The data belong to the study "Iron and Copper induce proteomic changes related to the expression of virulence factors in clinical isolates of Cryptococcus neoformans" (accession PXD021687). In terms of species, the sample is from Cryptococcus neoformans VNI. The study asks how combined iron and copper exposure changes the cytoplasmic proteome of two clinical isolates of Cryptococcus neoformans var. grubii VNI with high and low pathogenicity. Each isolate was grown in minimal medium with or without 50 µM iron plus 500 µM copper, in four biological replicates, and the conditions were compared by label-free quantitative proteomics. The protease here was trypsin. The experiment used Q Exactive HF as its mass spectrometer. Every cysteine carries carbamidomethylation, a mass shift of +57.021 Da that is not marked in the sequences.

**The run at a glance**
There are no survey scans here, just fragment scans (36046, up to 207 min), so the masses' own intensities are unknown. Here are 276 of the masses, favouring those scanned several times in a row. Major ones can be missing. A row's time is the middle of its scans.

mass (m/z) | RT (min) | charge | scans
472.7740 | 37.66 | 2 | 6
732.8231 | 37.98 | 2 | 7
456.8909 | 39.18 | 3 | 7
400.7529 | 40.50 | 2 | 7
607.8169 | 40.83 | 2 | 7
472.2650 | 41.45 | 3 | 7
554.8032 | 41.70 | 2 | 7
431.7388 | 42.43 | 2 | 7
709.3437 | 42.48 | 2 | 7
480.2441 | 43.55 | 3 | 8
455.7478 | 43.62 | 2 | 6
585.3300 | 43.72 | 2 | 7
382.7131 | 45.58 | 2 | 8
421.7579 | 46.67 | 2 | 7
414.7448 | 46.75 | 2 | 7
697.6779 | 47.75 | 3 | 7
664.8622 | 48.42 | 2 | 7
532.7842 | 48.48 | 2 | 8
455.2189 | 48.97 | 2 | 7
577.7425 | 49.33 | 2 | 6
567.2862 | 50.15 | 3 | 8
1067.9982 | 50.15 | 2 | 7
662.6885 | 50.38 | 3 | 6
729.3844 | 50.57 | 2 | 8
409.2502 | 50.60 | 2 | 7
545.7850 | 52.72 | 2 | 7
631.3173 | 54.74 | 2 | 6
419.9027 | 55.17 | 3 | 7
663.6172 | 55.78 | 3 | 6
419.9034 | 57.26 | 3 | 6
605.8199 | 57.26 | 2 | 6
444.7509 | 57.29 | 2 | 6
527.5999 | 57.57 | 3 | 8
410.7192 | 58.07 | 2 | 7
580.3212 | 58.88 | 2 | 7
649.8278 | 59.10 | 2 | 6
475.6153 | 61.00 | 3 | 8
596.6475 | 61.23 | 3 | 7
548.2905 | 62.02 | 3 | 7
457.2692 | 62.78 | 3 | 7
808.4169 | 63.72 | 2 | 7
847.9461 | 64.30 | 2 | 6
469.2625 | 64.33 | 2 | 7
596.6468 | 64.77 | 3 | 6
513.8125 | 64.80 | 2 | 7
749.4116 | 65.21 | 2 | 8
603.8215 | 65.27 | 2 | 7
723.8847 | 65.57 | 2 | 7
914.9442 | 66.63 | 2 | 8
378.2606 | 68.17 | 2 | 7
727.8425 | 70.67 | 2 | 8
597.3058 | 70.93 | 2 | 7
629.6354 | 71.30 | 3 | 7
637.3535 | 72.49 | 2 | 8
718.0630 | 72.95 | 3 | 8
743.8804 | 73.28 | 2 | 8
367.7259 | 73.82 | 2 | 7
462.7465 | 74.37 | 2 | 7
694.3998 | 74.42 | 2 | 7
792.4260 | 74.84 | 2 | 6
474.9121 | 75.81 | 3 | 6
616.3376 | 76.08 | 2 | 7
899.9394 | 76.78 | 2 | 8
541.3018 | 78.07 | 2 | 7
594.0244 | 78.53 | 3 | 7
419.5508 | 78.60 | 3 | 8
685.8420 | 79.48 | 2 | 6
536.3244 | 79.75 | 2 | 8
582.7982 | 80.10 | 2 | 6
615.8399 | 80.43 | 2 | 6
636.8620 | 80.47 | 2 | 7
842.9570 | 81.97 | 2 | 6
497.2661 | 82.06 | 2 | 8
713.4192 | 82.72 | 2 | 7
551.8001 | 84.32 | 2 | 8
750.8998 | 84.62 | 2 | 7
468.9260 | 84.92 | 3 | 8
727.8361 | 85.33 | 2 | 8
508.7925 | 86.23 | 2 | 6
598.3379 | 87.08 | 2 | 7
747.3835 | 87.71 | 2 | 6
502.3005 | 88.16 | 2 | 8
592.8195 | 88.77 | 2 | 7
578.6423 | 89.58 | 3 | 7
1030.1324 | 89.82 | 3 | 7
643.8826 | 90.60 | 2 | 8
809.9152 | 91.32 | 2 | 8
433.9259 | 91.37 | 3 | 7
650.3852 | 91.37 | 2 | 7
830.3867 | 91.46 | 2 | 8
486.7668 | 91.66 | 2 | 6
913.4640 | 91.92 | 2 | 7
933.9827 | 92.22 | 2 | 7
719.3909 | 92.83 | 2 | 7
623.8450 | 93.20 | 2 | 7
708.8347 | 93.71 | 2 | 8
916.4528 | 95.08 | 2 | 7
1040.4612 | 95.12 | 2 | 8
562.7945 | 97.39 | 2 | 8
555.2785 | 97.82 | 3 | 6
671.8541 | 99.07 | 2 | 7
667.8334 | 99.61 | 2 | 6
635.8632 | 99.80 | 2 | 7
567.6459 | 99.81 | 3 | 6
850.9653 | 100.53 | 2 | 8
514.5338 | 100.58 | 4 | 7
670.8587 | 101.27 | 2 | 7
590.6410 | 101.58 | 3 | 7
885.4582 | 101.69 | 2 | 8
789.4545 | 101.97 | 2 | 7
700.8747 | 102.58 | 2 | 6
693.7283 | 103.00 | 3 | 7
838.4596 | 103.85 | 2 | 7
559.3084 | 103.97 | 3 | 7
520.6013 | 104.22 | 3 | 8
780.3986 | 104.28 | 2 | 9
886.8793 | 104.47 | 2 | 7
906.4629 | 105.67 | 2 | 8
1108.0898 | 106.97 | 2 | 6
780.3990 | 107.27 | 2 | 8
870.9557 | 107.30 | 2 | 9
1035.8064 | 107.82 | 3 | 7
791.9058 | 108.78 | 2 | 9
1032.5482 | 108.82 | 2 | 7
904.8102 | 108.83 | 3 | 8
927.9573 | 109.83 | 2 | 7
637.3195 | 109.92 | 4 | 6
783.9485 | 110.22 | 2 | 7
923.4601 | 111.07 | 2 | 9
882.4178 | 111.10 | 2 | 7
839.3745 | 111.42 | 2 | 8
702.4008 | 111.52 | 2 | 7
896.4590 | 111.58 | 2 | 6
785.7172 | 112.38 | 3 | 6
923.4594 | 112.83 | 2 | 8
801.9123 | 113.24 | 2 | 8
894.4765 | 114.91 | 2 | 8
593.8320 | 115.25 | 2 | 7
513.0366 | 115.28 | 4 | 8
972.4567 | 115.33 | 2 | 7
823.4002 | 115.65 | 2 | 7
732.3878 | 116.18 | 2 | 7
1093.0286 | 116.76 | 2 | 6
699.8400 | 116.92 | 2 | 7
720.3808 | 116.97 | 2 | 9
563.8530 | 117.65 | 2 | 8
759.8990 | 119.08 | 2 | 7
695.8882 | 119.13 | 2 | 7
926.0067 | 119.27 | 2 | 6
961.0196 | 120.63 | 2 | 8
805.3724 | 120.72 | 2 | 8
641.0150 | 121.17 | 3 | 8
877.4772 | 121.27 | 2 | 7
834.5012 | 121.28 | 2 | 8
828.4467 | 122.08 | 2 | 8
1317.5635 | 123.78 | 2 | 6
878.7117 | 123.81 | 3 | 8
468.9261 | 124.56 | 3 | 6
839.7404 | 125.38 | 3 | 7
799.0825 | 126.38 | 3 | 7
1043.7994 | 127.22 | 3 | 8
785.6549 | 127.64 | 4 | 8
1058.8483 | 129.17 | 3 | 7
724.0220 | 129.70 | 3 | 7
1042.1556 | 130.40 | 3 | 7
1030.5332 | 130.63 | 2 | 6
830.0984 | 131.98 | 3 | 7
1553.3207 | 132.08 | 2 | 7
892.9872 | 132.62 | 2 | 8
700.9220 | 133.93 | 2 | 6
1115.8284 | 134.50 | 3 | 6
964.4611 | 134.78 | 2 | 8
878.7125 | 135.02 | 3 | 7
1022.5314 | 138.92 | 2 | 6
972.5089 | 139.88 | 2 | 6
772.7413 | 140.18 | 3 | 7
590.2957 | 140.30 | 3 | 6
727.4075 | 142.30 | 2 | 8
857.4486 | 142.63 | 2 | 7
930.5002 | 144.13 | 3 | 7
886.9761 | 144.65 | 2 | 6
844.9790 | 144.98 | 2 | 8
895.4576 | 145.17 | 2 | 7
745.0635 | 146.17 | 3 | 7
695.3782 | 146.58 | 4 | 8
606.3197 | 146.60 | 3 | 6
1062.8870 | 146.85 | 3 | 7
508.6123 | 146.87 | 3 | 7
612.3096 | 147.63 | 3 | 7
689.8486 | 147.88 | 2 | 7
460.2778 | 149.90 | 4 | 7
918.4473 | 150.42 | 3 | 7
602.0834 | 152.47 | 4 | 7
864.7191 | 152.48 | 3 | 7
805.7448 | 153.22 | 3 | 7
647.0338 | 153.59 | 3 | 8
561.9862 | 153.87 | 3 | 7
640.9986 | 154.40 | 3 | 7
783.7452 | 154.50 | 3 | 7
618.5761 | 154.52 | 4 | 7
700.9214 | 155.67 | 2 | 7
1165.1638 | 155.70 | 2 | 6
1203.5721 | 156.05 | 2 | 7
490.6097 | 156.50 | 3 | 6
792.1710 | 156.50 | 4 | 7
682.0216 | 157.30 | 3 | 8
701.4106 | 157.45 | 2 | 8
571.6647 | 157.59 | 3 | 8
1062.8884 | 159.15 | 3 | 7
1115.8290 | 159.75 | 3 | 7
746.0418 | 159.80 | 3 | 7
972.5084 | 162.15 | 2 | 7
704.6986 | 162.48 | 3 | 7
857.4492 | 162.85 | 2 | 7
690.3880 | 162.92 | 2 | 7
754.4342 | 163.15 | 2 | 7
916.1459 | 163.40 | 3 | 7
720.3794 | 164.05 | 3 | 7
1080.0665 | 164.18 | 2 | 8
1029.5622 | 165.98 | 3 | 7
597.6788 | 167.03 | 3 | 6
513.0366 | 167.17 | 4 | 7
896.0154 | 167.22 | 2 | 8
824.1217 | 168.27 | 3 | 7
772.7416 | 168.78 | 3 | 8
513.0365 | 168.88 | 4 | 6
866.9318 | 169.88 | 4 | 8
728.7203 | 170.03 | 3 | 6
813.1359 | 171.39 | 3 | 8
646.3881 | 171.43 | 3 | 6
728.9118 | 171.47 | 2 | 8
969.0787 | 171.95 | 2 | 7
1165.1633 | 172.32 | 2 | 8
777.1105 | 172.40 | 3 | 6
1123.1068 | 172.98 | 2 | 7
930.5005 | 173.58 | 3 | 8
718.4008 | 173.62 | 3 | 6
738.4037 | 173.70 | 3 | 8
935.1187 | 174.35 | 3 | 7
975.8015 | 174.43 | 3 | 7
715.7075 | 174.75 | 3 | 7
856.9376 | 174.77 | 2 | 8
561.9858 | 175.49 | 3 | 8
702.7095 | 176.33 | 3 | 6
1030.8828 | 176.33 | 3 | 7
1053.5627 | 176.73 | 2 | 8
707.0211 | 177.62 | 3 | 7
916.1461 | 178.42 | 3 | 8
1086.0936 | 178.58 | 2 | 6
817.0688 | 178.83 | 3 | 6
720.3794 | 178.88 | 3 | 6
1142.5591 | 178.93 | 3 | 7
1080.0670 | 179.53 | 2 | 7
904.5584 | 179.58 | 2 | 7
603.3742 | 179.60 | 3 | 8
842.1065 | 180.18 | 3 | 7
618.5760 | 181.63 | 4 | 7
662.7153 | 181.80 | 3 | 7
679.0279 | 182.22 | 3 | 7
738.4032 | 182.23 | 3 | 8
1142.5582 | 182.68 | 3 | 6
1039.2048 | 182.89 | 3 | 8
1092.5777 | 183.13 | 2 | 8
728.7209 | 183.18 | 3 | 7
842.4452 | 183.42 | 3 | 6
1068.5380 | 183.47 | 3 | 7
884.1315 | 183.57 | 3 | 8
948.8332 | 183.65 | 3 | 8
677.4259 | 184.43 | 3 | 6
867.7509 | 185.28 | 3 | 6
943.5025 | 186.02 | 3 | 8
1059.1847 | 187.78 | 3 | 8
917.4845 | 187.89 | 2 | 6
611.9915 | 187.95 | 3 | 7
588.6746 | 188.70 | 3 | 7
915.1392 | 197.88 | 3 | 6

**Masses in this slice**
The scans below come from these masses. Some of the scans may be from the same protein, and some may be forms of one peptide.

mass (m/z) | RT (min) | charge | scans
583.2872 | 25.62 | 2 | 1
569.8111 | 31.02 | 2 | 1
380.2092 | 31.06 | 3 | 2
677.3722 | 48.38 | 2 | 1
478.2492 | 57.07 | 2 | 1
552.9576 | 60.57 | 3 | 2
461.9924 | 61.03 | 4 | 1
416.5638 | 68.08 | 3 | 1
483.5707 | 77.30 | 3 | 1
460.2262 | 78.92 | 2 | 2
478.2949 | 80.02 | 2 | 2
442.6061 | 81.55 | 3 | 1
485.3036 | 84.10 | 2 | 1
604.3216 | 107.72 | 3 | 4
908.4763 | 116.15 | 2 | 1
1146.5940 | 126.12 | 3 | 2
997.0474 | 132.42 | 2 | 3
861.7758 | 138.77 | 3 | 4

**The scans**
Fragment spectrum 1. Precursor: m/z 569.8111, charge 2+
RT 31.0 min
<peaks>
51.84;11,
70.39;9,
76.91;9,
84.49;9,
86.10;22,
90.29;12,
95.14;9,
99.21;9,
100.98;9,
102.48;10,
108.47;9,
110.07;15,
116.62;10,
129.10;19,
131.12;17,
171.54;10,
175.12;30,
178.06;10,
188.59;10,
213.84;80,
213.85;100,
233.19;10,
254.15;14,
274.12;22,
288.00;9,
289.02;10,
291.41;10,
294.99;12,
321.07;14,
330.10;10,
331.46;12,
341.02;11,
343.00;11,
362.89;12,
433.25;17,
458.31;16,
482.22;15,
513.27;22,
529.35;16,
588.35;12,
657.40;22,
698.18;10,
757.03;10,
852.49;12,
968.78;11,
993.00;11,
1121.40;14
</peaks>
Interpretation: LCAHQAGLIR
Assignment confidence: 99%
Annotated peaks: 175.12 y(1) | 274.12 b(2) | 657.40 y(6) | 86.10 imm(L/I) | 513.27 y(9)++ | 433.25 y(8)++ | 458.31 y(4) | 529.35 y(5) | 110.07 imm(H) | 482.22 b(4)

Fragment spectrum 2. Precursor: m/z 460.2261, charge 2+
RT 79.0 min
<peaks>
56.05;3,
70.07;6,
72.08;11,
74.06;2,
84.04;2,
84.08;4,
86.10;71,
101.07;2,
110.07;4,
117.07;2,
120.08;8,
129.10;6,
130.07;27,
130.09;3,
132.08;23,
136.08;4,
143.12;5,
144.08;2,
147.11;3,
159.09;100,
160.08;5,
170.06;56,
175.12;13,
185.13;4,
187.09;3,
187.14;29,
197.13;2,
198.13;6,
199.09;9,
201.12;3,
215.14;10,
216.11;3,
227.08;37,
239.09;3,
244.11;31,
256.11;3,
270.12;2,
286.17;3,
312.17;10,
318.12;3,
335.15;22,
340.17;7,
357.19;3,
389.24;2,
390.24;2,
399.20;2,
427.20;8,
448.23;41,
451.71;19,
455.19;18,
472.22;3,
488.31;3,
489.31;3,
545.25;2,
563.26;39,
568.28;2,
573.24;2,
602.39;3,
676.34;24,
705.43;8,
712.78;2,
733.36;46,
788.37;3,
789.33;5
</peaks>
Interpretation: WGLDLCR
Assignment confidence: 99%
Annotated peaks: 159.09 imm(W) | 86.10 imm(L/I) | 733.36 y(6) | 448.23 y(3) | 563.26 y(4) | 244.11 b(2) | 676.34 y(5) | 335.15 y(2) | 451.71 precursor-NH3++ | 175.12 y(1) | 472.22 b(4) | 318.12 y(2)-NH3 | 216.11 a(2) | 357.19 b(3) | 545.25 y(4)-H2O

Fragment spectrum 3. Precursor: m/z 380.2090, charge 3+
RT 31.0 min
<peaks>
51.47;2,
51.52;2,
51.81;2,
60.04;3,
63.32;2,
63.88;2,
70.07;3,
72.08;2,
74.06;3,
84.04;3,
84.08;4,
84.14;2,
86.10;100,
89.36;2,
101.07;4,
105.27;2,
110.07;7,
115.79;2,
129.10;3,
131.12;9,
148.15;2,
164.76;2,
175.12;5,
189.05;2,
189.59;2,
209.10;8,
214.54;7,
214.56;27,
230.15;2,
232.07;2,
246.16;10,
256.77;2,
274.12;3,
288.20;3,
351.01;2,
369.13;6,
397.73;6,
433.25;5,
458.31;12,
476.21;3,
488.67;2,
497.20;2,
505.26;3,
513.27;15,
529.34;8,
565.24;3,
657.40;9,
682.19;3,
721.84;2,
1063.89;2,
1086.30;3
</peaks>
Same neutral mass as scan 1, at another charge and at about the same time. Recurring here: scan 1's b(2), y(1), y(4), y(5), y(6), y(8)++ and y(9)++.
Interpretation: LCAHQAGLIR
Assignment confidence: 99%
Annotated peaks: 86.10 imm(L/I) | 513.27 y(9)++ | 458.31 y(4) | 657.40 y(6) | 529.34 y(5) | 209.10 int AH | 110.07 imm(H) | 369.13 int CAH | 397.73 y(7)++ | 175.12 y(1) | 433.25 y(8)++ | 101.07 imm(Q) | 288.20 y(2) | 84.04 imm(Q-NH3) | 274.12 b(2) | 232.07 int CA

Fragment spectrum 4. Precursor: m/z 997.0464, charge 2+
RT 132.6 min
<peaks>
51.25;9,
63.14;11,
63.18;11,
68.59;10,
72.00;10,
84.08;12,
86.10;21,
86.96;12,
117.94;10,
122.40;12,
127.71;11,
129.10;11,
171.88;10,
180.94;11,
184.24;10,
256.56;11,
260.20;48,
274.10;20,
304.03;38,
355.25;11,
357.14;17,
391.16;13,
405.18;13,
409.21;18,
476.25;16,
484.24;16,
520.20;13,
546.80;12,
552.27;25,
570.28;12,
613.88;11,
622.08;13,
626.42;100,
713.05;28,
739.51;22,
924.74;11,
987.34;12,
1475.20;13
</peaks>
Interpretation: SGETYSAASVLSTIPLGVLK
Assignment confidence: 60%
Next best: another sequence or form (confidence 40%)
Annotated peaks: 626.42 y(6) | 260.20 y(2) | 739.51 y(7) | 86.10 imm(L/I) | 274.10 b(3) | 357.14 b(4)-H2O | 520.20 b(5)-H2O | 84.08 imm(K-NH3) | 129.10 y(1)-H2O

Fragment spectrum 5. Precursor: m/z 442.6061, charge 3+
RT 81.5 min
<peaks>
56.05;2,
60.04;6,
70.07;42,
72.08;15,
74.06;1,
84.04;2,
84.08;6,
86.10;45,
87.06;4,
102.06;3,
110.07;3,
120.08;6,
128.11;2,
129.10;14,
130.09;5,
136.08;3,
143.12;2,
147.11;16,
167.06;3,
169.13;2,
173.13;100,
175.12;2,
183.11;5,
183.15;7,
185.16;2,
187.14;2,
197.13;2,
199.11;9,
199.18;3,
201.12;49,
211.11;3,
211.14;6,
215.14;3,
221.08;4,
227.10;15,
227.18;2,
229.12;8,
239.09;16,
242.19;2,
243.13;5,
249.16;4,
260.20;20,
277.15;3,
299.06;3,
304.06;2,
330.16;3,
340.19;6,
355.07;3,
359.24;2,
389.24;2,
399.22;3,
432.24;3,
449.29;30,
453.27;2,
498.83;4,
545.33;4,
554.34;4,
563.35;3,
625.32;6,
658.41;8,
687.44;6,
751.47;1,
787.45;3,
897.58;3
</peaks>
Interpretation: SLEVPLGLKLEK
Assignment confidence: 95%
Annotated peaks: 173.13 a(2) | 201.12 b(2) | 86.10 imm(L/I) | 70.07 imm(P) | 449.29 y(8)++ | 147.11 y(1) | 72.08 imm(V) | 129.10 y(1)-H2O | 229.12 int EV | 183.15 int PL-CO | 687.44 y(6) | 60.04 a(1) | 84.08 imm(K-NH3) | 211.14 int PL | 183.11 b(2)-H2O | 243.13 int LE | 130.09 y(1)-NH3 | 498.83 y(9)++ | 554.34 y(10)-H2O++ | 102.06 imm(E) | 211.11 int EV-H2O | 215.14 int LE-CO | 897.58 y(8) | 330.16 b(3) | 563.35 y(10)++ | 169.13 int VP-CO | 197.13 int VP | 84.04 imm(E-H2O) | 242.19 int LK | 389.24 y(3) | 74.06 y(1)++

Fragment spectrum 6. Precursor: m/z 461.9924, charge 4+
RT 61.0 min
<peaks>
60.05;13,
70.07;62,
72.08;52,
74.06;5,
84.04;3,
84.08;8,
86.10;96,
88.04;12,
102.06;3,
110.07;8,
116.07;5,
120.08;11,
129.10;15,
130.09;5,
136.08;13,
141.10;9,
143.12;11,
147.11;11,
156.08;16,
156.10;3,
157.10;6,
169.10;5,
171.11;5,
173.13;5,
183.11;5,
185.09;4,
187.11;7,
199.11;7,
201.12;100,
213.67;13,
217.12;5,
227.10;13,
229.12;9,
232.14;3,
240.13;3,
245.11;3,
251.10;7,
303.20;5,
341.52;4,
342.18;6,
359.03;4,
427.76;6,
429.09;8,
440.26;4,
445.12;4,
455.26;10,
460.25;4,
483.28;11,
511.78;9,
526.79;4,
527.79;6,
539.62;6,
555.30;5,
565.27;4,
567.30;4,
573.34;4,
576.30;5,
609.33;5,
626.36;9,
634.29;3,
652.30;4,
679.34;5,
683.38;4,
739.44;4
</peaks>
Interpretation: unassigned

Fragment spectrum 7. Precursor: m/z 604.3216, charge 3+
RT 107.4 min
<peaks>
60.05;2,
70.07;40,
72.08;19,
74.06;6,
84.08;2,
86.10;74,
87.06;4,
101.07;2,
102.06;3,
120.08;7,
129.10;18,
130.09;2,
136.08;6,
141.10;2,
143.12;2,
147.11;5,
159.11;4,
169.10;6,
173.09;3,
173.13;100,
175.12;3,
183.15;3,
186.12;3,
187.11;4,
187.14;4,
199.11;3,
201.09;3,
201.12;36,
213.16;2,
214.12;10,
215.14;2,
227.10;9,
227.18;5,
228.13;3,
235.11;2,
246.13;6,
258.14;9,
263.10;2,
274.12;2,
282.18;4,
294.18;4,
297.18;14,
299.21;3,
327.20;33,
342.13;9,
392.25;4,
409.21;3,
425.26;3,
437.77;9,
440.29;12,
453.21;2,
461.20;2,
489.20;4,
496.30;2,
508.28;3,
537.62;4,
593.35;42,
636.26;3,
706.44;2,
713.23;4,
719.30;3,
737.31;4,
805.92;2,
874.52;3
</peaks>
Interpretation: SLPEDFFTPALPAHLR
Assignment confidence: 90%
Annotated peaks: 173.13 a(2) | 86.10 imm(L/I) | 593.35 y(5) | 70.07 imm(P) | 201.12 b(2) | 297.18 y(5)++ | 342.13 int PED | 437.77 y(8)++ | 227.10 int PE | 120.08 imm(F) | 169.10 int PA | 74.06 imm(T) | 282.18 int PAL | 537.62 y(14)+++ | 489.20 int PEDF | 737.31 int PEDFFT | 199.11 int TP | 409.21 b(4)-H2O | 874.52 y(8) | 425.26 y(3) | 636.26 int PEDFF | 102.06 imm(E) | 175.12 y(1) | 60.05 a(1) | 141.10 int PA-CO | 706.44 y(6) | 235.11 int DF-CO | 496.30 y(4) | 263.10 int DF | 805.92 y(14)++

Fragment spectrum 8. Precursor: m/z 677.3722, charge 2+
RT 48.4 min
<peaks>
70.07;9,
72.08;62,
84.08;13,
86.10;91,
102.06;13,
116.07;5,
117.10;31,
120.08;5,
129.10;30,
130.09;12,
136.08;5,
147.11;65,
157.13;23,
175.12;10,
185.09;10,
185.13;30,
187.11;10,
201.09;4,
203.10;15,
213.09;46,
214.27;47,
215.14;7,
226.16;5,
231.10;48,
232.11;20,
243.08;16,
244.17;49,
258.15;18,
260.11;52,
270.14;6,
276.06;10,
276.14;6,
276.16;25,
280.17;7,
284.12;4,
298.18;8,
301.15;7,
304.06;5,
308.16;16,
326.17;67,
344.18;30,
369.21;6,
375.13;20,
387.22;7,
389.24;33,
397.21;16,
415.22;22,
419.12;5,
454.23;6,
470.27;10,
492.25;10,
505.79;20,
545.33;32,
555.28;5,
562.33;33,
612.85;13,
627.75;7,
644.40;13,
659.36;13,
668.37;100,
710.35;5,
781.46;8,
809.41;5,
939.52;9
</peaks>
Interpretation: ETIAGTHVGVLEK
Assignment confidence: 99%
Annotated peaks: 668.37 precursor-H2O++ | 86.10 imm(L/I) | 326.17 b(3)-H2O | 147.11 y(1) | 72.08 imm(V) | 231.10 b(2) | 213.09 b(2)-H2O | 389.24 y(3) | 562.33 y(11)++ | 545.33 y(5) | 185.13 int IA | 344.18 b(3) | 129.10 y(1)-H2O | 276.16 y(2) | 157.13 int IA-CO | 415.22 b(4) | 505.79 y(10)++ | 258.15 y(2)-H2O | 397.21 b(4)-H2O | 203.10 a(2) | 612.85 y(12)++ | 84.08 imm(K-NH3) | 644.40 y(6) | 102.06 a(1) | 130.09 y(1)-NH3 | 470.27 y(9)++ | 939.52 y(9) | 781.46 y(7) | 215.14 int TI | 387.22 a(4) | 454.23 b(5)-H2O | 809.41 b(8) | 710.35 b(7) | 555.28 b(6)-H2O

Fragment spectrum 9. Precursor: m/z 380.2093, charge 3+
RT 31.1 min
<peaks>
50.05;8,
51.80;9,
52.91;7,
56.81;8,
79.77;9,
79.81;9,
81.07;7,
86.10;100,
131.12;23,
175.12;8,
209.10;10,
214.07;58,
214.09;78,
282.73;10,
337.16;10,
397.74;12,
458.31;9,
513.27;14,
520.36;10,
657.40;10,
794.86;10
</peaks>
The same precursor as scan 3 and at about the same time. The peaks in common include scan 3's y(1), y(4), y(6), y(7)++ and y(9)++.
Interpretation: LCAHQAGLIR
Assignment confidence: 99%
Annotated peaks: 86.10 imm(L/I) | 513.27 y(9)++ | 397.74 y(7)++ | 337.16 int AHQ | 657.40 y(6) | 458.31 y(4) | 175.12 y(1)

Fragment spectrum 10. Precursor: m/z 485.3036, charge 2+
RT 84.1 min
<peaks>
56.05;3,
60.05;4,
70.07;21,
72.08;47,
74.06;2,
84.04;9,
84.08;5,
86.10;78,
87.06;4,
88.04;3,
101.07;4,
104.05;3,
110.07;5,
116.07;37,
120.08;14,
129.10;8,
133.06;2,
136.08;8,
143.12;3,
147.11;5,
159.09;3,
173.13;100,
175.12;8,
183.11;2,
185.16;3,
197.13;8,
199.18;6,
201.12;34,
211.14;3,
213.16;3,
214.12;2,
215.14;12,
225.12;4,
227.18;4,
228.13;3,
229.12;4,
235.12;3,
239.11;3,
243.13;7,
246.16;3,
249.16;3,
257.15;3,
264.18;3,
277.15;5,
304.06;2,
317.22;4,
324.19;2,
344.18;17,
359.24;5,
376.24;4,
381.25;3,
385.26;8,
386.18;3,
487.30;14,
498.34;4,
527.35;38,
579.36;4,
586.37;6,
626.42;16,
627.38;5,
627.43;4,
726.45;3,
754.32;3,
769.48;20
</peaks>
Interpretation: SLE[Methyl]VPLGLK
Assignment confidence: 90%
Annotated peaks: 173.13 a(2) | 86.10 imm(L/I) | 72.08 imm(V) | 527.35 y(5) | 201.12 b(2) | 70.07 imm(P) | 769.48 y(7) | 344.18 b(3) | 626.42 y(6) | 215.14 int E[Methyl]V-CO | 197.13 int VP | 129.10 y(1)-H2O | 243.13 int E[Methyl]V | 147.11 y(1) | 84.08 imm(K-NH3) | 376.24 y(7)-H2O++ | 225.12 int E[Methyl]V-H2O | 60.05 a(1) | 317.22 y(3) | 381.25 int PLGL | 264.18 y(5)++ | 211.14 int PL | 257.15 int LE[Methyl] | 183.11 b(2)-H2O

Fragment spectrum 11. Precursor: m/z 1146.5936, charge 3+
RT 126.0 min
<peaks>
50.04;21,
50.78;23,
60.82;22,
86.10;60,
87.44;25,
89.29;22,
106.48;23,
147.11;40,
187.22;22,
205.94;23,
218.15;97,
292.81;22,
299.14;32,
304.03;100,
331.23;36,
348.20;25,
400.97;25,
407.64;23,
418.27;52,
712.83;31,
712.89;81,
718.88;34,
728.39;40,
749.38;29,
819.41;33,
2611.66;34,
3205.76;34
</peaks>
Interpretation: LPHPSPPPTTSLASALFSPNSALFSTASDQSLAK
Assignment confidence: 60%
Next best: another sequence or form (confidence 40%)
Annotated peaks: 218.15 y(2) | 86.10 imm(L/I) | 418.27 y(4) | 147.11 y(1) | 331.23 y(3) | 718.88 b(15)-H2O++ | 819.41 y(8) | 299.14 int SPN | 348.20 b(3)

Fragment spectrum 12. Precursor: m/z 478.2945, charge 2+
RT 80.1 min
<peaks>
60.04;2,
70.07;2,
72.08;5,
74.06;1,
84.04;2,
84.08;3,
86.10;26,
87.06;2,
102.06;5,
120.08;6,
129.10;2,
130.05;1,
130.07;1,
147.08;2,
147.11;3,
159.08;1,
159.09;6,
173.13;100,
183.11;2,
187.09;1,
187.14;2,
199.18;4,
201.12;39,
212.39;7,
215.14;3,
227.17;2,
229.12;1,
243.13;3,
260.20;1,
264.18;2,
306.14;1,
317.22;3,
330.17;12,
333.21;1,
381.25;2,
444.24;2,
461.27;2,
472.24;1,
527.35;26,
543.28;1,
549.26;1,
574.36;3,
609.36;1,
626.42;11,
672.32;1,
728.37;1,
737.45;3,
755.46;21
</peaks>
Relative to scan 10, this peptide measures about 14.02 Da lighter. Shared peaks include scan 10's b(2), y(1), y(3), y(5), y(5)++ and y(6). Shifted by that mass: that scan's b(3) to 330.17, y(7) to 755.46.
Interpretation: SLEVPLGLK
Assignment confidence: 99%
Annotated peaks: 173.13 a(2) | 201.12 b(2) | 86.10 imm(L/I) | 527.35 y(5) | 755.46 y(7) | 330.17 b(3) | 626.42 y(6) | 72.08 imm(V) | 102.06 imm(E) | 317.22 y(3) | 215.14 int LE-CO | 147.11 y(1) | 737.45 y(7)-H2O | 243.13 int LE | 84.08 imm(K-NH3) | 129.10 y(1)-H2O | 84.04 imm(E-H2O) | 70.07 imm(P) | 381.25 int PLGL | 60.04 a(1) | 264.18 y(5)++ | 183.11 b(2)-H2O | 229.12 int EV | 260.20 y(2)

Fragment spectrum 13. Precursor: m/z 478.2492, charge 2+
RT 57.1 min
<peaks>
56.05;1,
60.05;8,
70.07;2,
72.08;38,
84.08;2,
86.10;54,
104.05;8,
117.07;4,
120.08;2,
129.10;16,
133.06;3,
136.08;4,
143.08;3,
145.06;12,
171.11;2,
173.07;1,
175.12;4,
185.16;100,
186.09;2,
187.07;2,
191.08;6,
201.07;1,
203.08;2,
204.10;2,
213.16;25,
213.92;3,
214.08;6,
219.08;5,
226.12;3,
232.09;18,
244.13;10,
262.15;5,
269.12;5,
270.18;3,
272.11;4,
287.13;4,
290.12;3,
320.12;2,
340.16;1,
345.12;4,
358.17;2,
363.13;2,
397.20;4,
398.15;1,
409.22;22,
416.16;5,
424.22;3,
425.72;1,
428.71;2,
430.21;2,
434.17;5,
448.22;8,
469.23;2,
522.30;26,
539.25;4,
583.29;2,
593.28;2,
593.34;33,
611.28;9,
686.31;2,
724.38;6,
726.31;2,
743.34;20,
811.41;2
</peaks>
Interpretation: VIGFDKYN
Assignment confidence: 99%
Annotated peaks: 185.16 a(2) | 86.10 imm(L/I) | 72.08 imm(V) | 213.16 b(2) | 743.34 y(6) | 244.13 int DK | 448.22 int GFDK | 136.08 imm(Y) | 539.25 y(4) | 270.18 b(3) | 133.06 y(1) | 424.22 y(3) | 120.08 imm(F) | 171.11 int IG | 320.12 int GFD | 726.31 y(6)-NH3 | 84.08 imm(K-NH3) | 428.71 y(7)++ | 686.31 y(5)
Likely also present: SGSMAIFSR (2+, m/z 478.24): 145.06 b(2) | 175.12 y(1) | 232.09 b(3) | 262.15 y(2) | 363.13 b(4) | 409.22 y(3) | 434.17 b(5) | 522.30 y(4) | 593.34 y(5) | 724.38 y(6) | 811.41 y(7)

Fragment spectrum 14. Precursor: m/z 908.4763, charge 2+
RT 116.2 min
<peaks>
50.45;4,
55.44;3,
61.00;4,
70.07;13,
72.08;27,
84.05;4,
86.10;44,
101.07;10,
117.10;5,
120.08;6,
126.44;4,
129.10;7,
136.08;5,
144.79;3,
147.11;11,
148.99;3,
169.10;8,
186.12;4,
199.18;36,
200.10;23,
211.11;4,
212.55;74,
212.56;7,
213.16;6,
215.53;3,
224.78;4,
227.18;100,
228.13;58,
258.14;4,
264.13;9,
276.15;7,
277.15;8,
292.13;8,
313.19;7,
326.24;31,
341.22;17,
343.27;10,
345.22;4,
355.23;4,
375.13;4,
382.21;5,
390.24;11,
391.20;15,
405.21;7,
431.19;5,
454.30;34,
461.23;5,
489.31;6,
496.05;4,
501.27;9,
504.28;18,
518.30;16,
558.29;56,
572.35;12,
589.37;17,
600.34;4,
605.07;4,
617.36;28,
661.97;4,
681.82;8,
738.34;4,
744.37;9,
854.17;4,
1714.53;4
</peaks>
Interpretation: LLVQYPTAWWPNAEK
Assignment confidence: 99%
Annotated peaks: 227.18 b(2) | 228.13 int VQ | 558.29 y(5) | 86.10 imm(L/I) | 199.18 a(2) | 454.30 b(4) | 326.24 b(3) | 617.36 b(5) | 72.08 imm(V) | 504.28 int LVQY | 341.22 int LVQ | 589.37 a(5) | 391.20 int VQY | 70.07 imm(P) | 147.11 y(1) | 101.07 imm(Q) | 744.37 y(6) | 264.13 int QY-CO | 292.13 int QY | 681.82 y(11)++ | 129.10 y(1)-H2O | 276.15 y(2) | 213.16 int LV | 461.23 y(4) | 136.08 imm(Y) | 600.34 b(5)-NH3 | 258.14 y(2)-H2O | 84.05 imm(E-H2O)

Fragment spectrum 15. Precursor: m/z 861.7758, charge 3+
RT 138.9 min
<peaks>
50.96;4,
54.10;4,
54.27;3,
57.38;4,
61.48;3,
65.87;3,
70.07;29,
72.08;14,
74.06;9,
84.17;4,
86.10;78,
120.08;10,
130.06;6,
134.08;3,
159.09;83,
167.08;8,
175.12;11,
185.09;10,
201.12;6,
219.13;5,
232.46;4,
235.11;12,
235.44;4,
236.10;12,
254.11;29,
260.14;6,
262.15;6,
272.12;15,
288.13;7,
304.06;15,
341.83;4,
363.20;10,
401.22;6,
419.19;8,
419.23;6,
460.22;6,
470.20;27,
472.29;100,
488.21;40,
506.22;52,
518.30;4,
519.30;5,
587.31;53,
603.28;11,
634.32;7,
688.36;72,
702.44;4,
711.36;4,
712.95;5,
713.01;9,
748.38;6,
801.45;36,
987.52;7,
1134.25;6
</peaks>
Interpretation: FSPSSPPPAPSASALTTWLTDPLSR
Assignment confidence: 90%
Annotated peaks: 472.29 y(4) | 159.09 imm(W) | 86.10 imm(L/I) | 688.36 y(6) | 587.31 y(5) | 506.22 b(5) | 488.21 b(5)-H2O | 801.45 y(7) | 254.11 int SPS-H2O | 70.07 imm(P) | 272.12 int SPS | 235.11 b(2) | 603.28 b(6) | 175.12 y(1) | 185.09 int SP | 363.20 int PPPA | 120.08 imm(F) | 74.06 imm(T) | 419.19 b(4) | 167.08 int SP-H2O | 288.13 int TW | 987.52 y(8) | 262.15 y(2) | 201.12 int LS | 401.22 int TWL | 260.14 int TW-CO

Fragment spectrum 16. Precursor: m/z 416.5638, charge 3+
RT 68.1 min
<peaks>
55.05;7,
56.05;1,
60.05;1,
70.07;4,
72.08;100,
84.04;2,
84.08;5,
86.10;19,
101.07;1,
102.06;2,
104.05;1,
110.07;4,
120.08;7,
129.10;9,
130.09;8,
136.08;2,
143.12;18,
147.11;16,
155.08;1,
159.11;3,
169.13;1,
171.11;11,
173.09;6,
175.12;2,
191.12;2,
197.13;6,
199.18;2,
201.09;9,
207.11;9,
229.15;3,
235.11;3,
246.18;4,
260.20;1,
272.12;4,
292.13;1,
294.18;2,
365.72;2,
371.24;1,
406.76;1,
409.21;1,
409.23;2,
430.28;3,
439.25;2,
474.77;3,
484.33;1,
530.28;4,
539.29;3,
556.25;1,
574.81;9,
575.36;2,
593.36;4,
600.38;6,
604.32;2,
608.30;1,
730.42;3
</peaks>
Interpretation: VAEAFHSFLVK
Assignment confidence: 99%
Annotated peaks: 72.08 imm(V) | 86.10 imm(L/I) | 143.12 a(2) | 147.11 y(1) | 171.11 b(2) | 201.09 int AE | 207.11 int SF-CO | 129.10 y(1)-H2O | 574.81 y(10)++ | 130.09 y(1)-NH3 | 120.08 imm(F) | 173.09 int AE-CO | 84.08 imm(K-NH3) | 272.12 int AEA | 246.18 y(2) | 110.07 imm(H) | 593.36 y(5) | 530.28 y(9)-H2O++ | 235.11 int SF | 474.77 y(8)++ | 229.15 y(2)-NH3 | 539.29 y(9)++ | 730.42 y(6) | 365.72 y(6)++ | 102.06 imm(E) | 575.36 y(5)-H2O | 439.25 y(7)++ | 84.04 imm(E-H2O) | 60.05 imm(S)

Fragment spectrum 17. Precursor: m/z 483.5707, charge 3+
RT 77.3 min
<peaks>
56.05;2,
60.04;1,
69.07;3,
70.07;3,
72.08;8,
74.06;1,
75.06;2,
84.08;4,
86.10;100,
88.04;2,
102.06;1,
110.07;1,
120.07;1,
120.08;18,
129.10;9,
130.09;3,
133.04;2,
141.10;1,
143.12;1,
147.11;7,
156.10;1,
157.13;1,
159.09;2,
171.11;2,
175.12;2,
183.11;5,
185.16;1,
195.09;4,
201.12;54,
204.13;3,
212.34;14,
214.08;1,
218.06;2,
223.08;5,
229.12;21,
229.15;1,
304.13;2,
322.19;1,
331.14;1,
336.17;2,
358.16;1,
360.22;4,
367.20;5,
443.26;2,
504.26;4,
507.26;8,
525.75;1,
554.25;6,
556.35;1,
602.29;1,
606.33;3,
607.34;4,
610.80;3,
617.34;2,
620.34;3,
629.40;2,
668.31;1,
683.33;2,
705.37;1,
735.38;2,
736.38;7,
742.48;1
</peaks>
Interpretation: IDIGCSWIHGYK
Assignment confidence: 99%
Annotated peaks: 86.10 imm(L/I) | 201.12 a(2) | 229.12 b(2) | 129.10 y(1)-H2O | 147.11 y(1) | 554.25 y(9)++ | 367.20 y(3) | 195.09 int HG | 504.26 y(4) | 84.08 imm(K-NH3) | 610.80 y(10)++ | 130.09 y(1)-NH3 | 617.34 y(5) | 133.04 imm(C(cam)) | 88.04 imm(D) | 218.06 int GC | 171.11 int IG | 159.09 imm(W) | 525.75 y(8)++ | 668.31 y(11)++ | 74.06 y(1)++ | 110.07 imm(H) | 143.12 int IG-CO | 331.14 int IGC | 60.04 imm(S)

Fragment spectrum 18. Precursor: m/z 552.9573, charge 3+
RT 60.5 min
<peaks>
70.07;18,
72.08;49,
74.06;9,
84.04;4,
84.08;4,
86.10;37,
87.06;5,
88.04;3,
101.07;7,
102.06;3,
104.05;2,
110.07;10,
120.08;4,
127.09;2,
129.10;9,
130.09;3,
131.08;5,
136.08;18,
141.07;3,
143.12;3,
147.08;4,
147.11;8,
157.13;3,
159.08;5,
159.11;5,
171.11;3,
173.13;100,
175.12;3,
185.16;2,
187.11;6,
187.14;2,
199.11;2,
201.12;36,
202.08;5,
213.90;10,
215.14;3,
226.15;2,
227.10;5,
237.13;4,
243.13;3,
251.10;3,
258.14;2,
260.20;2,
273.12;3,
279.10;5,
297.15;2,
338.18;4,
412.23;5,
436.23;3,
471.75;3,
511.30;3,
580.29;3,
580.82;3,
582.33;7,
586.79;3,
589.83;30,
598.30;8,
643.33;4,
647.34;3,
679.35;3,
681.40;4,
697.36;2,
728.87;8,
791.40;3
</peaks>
Interpretation: no confident match

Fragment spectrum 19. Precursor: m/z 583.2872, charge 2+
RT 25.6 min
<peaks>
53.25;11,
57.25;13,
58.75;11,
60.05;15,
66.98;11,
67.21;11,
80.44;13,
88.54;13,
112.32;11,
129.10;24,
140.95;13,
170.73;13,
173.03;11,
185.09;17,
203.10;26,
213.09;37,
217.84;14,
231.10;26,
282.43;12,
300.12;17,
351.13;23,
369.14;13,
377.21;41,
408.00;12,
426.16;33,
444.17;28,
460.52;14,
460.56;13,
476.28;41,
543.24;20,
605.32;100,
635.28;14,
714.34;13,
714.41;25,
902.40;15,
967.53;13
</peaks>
Interpretation: ETSSGVEVTTR
Assignment confidence: 90%
Annotated peaks: 605.32 y(5) | 377.21 y(3) | 476.28 y(4) | 213.09 b(2)-H2O | 444.17 b(5)-H2O | 231.10 b(2) | 203.10 a(2) | 543.24 b(6)-H2O | 300.12 b(3)-H2O | 60.05 imm(S)

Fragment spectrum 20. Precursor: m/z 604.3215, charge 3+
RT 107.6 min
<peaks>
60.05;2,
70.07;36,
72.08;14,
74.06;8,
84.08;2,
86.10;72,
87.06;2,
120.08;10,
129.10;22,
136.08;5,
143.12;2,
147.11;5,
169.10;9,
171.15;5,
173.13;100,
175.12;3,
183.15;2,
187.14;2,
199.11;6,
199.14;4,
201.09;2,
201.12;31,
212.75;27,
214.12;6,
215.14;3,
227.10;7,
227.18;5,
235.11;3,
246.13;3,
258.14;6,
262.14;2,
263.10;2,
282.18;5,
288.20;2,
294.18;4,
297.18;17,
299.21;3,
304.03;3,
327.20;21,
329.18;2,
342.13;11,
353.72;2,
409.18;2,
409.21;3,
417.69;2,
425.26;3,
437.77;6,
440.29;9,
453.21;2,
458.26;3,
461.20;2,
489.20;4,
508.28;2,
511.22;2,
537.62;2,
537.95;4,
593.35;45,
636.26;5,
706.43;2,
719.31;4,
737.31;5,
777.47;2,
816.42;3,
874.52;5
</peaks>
The same precursor as scan 7 and at about the same time. Shared peaks include that scan's y(1), y(3), y(5), y(5)++, y(6), y(8), y(8)++ and y(14)+++.
Interpretation: SLPEDFFTPALPAHLR
Assignment confidence: 99%
Annotated peaks: 173.13 a(2) | 86.10 imm(L/I) | 593.35 y(5) | 70.07 imm(P) | 201.12 b(2) | 297.18 y(5)++ | 342.13 int PED | 120.08 imm(F) | 169.10 int PA | 74.06 imm(T) | 227.10 int PE | 437.77 y(8)++ | 199.11 int TP | 636.26 int PEDFF | 874.52 y(8) | 737.31 int PEDFFT | 282.18 int PAL | 489.20 int PEDF | 175.12 y(1) | 235.11 int DF-CO | 409.21 b(4)-H2O | 425.26 y(3) | 777.47 y(7) | 706.43 y(6) | 263.10 int DF | 60.05 a(1) | 353.72 y(6)++ | 537.62 y(14)+++ | 288.20 y(2)

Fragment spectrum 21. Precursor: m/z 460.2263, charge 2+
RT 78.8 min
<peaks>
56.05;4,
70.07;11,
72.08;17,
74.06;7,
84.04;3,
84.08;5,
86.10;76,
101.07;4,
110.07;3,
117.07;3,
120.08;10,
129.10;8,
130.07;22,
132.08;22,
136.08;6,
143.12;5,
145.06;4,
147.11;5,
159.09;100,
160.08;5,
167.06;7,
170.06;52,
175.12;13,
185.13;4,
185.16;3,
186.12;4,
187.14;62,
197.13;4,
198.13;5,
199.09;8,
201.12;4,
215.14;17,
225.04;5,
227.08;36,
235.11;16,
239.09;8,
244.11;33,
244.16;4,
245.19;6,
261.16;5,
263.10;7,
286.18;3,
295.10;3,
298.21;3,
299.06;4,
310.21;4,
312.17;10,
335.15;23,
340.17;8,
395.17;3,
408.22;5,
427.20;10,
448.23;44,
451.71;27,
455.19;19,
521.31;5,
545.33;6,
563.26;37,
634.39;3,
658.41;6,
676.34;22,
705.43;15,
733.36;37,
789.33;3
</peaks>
The same precursor as scan 2 and at about the same time. The peaks in common include that scan's b(2), y(1), y(2), y(3), y(4), y(5) and y(6).
Interpretation: WGLDLCR
Assignment confidence: 99%
Annotated peaks: 159.09 imm(W) | 86.10 imm(L/I) | 448.23 y(3) | 733.36 y(6) | 563.26 y(4) | 244.11 b(2) | 451.71 precursor-NH3++ | 335.15 y(2) | 676.34 y(5) | 175.12 y(1)
Likely also present: TIALIFNK (2+, m/z 460.28): 147.11 y(1) | 215.14 b(2) | 261.16 y(2) | 286.18 b(3) | 408.22 y(3) | 521.31 y(4) | 634.39 y(5) | 705.43 y(6)

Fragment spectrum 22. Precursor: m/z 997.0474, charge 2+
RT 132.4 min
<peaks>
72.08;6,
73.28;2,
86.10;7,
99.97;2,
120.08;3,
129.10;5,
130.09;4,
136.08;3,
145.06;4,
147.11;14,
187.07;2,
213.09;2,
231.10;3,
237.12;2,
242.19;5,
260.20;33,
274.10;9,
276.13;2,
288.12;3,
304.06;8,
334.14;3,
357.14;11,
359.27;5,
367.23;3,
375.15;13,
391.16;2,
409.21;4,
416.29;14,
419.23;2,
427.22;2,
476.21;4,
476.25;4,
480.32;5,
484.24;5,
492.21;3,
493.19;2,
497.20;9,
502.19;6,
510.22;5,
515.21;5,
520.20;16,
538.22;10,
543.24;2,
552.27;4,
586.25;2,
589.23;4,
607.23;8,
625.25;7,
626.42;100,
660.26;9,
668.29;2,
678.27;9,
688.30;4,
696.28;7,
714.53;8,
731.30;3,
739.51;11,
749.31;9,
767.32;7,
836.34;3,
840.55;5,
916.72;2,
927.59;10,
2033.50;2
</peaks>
Interpretation: SGETYSAASVLSTIPLGVLK
Assignment confidence: 99%
Annotated peaks: 626.42 y(6) | 260.20 y(2) | 520.20 b(5)-H2O | 147.11 y(1) | 416.29 y(4) | 375.15 b(4) | 739.51 y(7) | 357.14 b(4)-H2O | 927.59 y(9) | 538.22 b(5) | 274.10 b(3) | 678.27 b(7)-H2O | 749.31 b(8)-H2O | 607.23 b(6)-H2O | 767.32 b(8) | 86.10 imm(L/I) | 625.25 b(6) | 696.28 b(7) | 72.08 imm(V) | 510.22 a(5) | 242.19 y(2)-H2O | 359.27 y(3) | 840.55 y(8) | 480.32 int PLGVL | 129.10 y(1)-H2O | 130.09 y(1)-NH3 | 145.06 b(2) | 367.23 int PLGV | 836.34 b(9)-H2O | 231.10 int ET | 136.08 imm(Y) | 288.12 int GET | 187.07 int GE | 213.09 int ET-H2O

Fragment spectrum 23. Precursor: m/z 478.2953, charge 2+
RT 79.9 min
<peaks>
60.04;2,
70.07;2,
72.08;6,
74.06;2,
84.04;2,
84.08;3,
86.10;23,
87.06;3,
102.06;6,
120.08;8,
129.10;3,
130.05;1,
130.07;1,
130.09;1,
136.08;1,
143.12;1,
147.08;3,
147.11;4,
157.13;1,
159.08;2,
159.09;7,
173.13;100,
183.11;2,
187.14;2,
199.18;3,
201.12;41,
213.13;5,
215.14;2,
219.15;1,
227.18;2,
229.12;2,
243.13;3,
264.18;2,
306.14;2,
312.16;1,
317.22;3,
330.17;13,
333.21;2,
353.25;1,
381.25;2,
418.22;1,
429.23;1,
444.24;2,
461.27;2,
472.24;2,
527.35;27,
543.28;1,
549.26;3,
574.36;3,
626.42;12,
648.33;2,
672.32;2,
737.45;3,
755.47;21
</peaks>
Same precursor as scan 12 and at about the same time. Shared peaks include scan 12's b(2), b(3), y(1), y(3), y(5), y(5)++, y(6) and y(7).
Interpretation: SLEVPLGLK
Assignment confidence: 99%
Annotated peaks: 173.13 a(2) | 201.12 b(2) | 527.35 y(5) | 86.10 imm(L/I) | 755.47 y(7) | 330.17 b(3) | 626.42 y(6) | 72.08 imm(V) | 102.06 imm(E) | 147.11 y(1) | 317.22 y(3) | 84.08 imm(K-NH3) | 737.45 y(7)-H2O | 129.10 y(1)-H2O | 243.13 int LE | 70.07 imm(P) | 60.04 a(1) | 215.14 int LE-CO | 381.25 int PLGL | 84.04 imm(E-H2O) | 183.11 b(2)-H2O | 229.12 int EV | 264.18 y(5)++ | 130.09 y(1)-NH3 | 312.16 b(3)-H2O | 429.23 b(4)

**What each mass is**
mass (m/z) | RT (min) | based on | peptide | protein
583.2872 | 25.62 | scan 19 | ETSSGVEVTTR | Amino oxidase (J9VTQ9)
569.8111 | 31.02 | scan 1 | LCAHQAGLIR | Small subunit ribosomal protein S29 (J9VHL5)
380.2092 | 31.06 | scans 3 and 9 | LCAHQAGLIR | Small subunit ribosomal protein S29 (J9VHL5)
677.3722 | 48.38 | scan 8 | ETIAGTHVGVLEK | Amino oxidase (J9VTQ9)
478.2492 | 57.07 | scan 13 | VIGFDKYN | Small subunit ribosomal protein S29 (J9VHL5)
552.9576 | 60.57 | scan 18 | unlabelled | -
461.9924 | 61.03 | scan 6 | unlabelled | -
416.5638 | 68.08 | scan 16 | VAEAFHSFLVK | Amino oxidase (J9VTQ9)
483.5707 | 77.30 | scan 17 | IDIGCSWIHGYK | Amino oxidase (J9VTQ9)
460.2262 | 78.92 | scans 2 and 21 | WGLDLCR | Small subunit ribosomal protein S29 (J9VHL5)
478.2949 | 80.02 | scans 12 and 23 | SLEVPLGLK | Amino oxidase (J9VTQ9)
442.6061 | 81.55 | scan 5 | SLEVPLGLKLEK | Amino oxidase (J9VTQ9)
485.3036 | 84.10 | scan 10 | SLE[Methyl]VPLGLK | Amino oxidase (J9VTQ9)
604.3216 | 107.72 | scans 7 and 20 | SLPEDFFTPALPAHLR | Amino oxidase (J9VTQ9)
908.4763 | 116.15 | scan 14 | LLVQYPTAWWPNAEK | Amino oxidase (J9VTQ9)
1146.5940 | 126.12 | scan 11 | LPHPSPPPTTSLASALFSPNSALFSTASDQSLAK (uncertain) | Amino oxidase (J9VTQ9), if the peptide is right
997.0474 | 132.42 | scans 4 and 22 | SGETYSAASVLSTIPLGVLK | Amino oxidase (J9VTQ9)
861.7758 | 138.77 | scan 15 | FSPSSPPPAPSASALTTWLTDPLSR | Amino oxidase (J9VTQ9)

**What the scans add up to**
- Scans 1, 2, 3, 9, 13 and 21: 3 peptides of Small subunit ribosomal protein S29 (CNAG_02811, J9VHL5). These scans cover residues 23-32, 34-40 and 49-56 of its 56 residues.
- Scans 5, 7, 8, 10, 12, 14, 15, 16, 17, 19, 20, 22 and 23: 10 peptides of Amino oxidase (CNAG_01627, J9VTQ9). These scans cover residues 61-72, 164-175, 226-300, 365-375 and 377-401 of its 470 residues. Scans 4 and 11 may belong here too.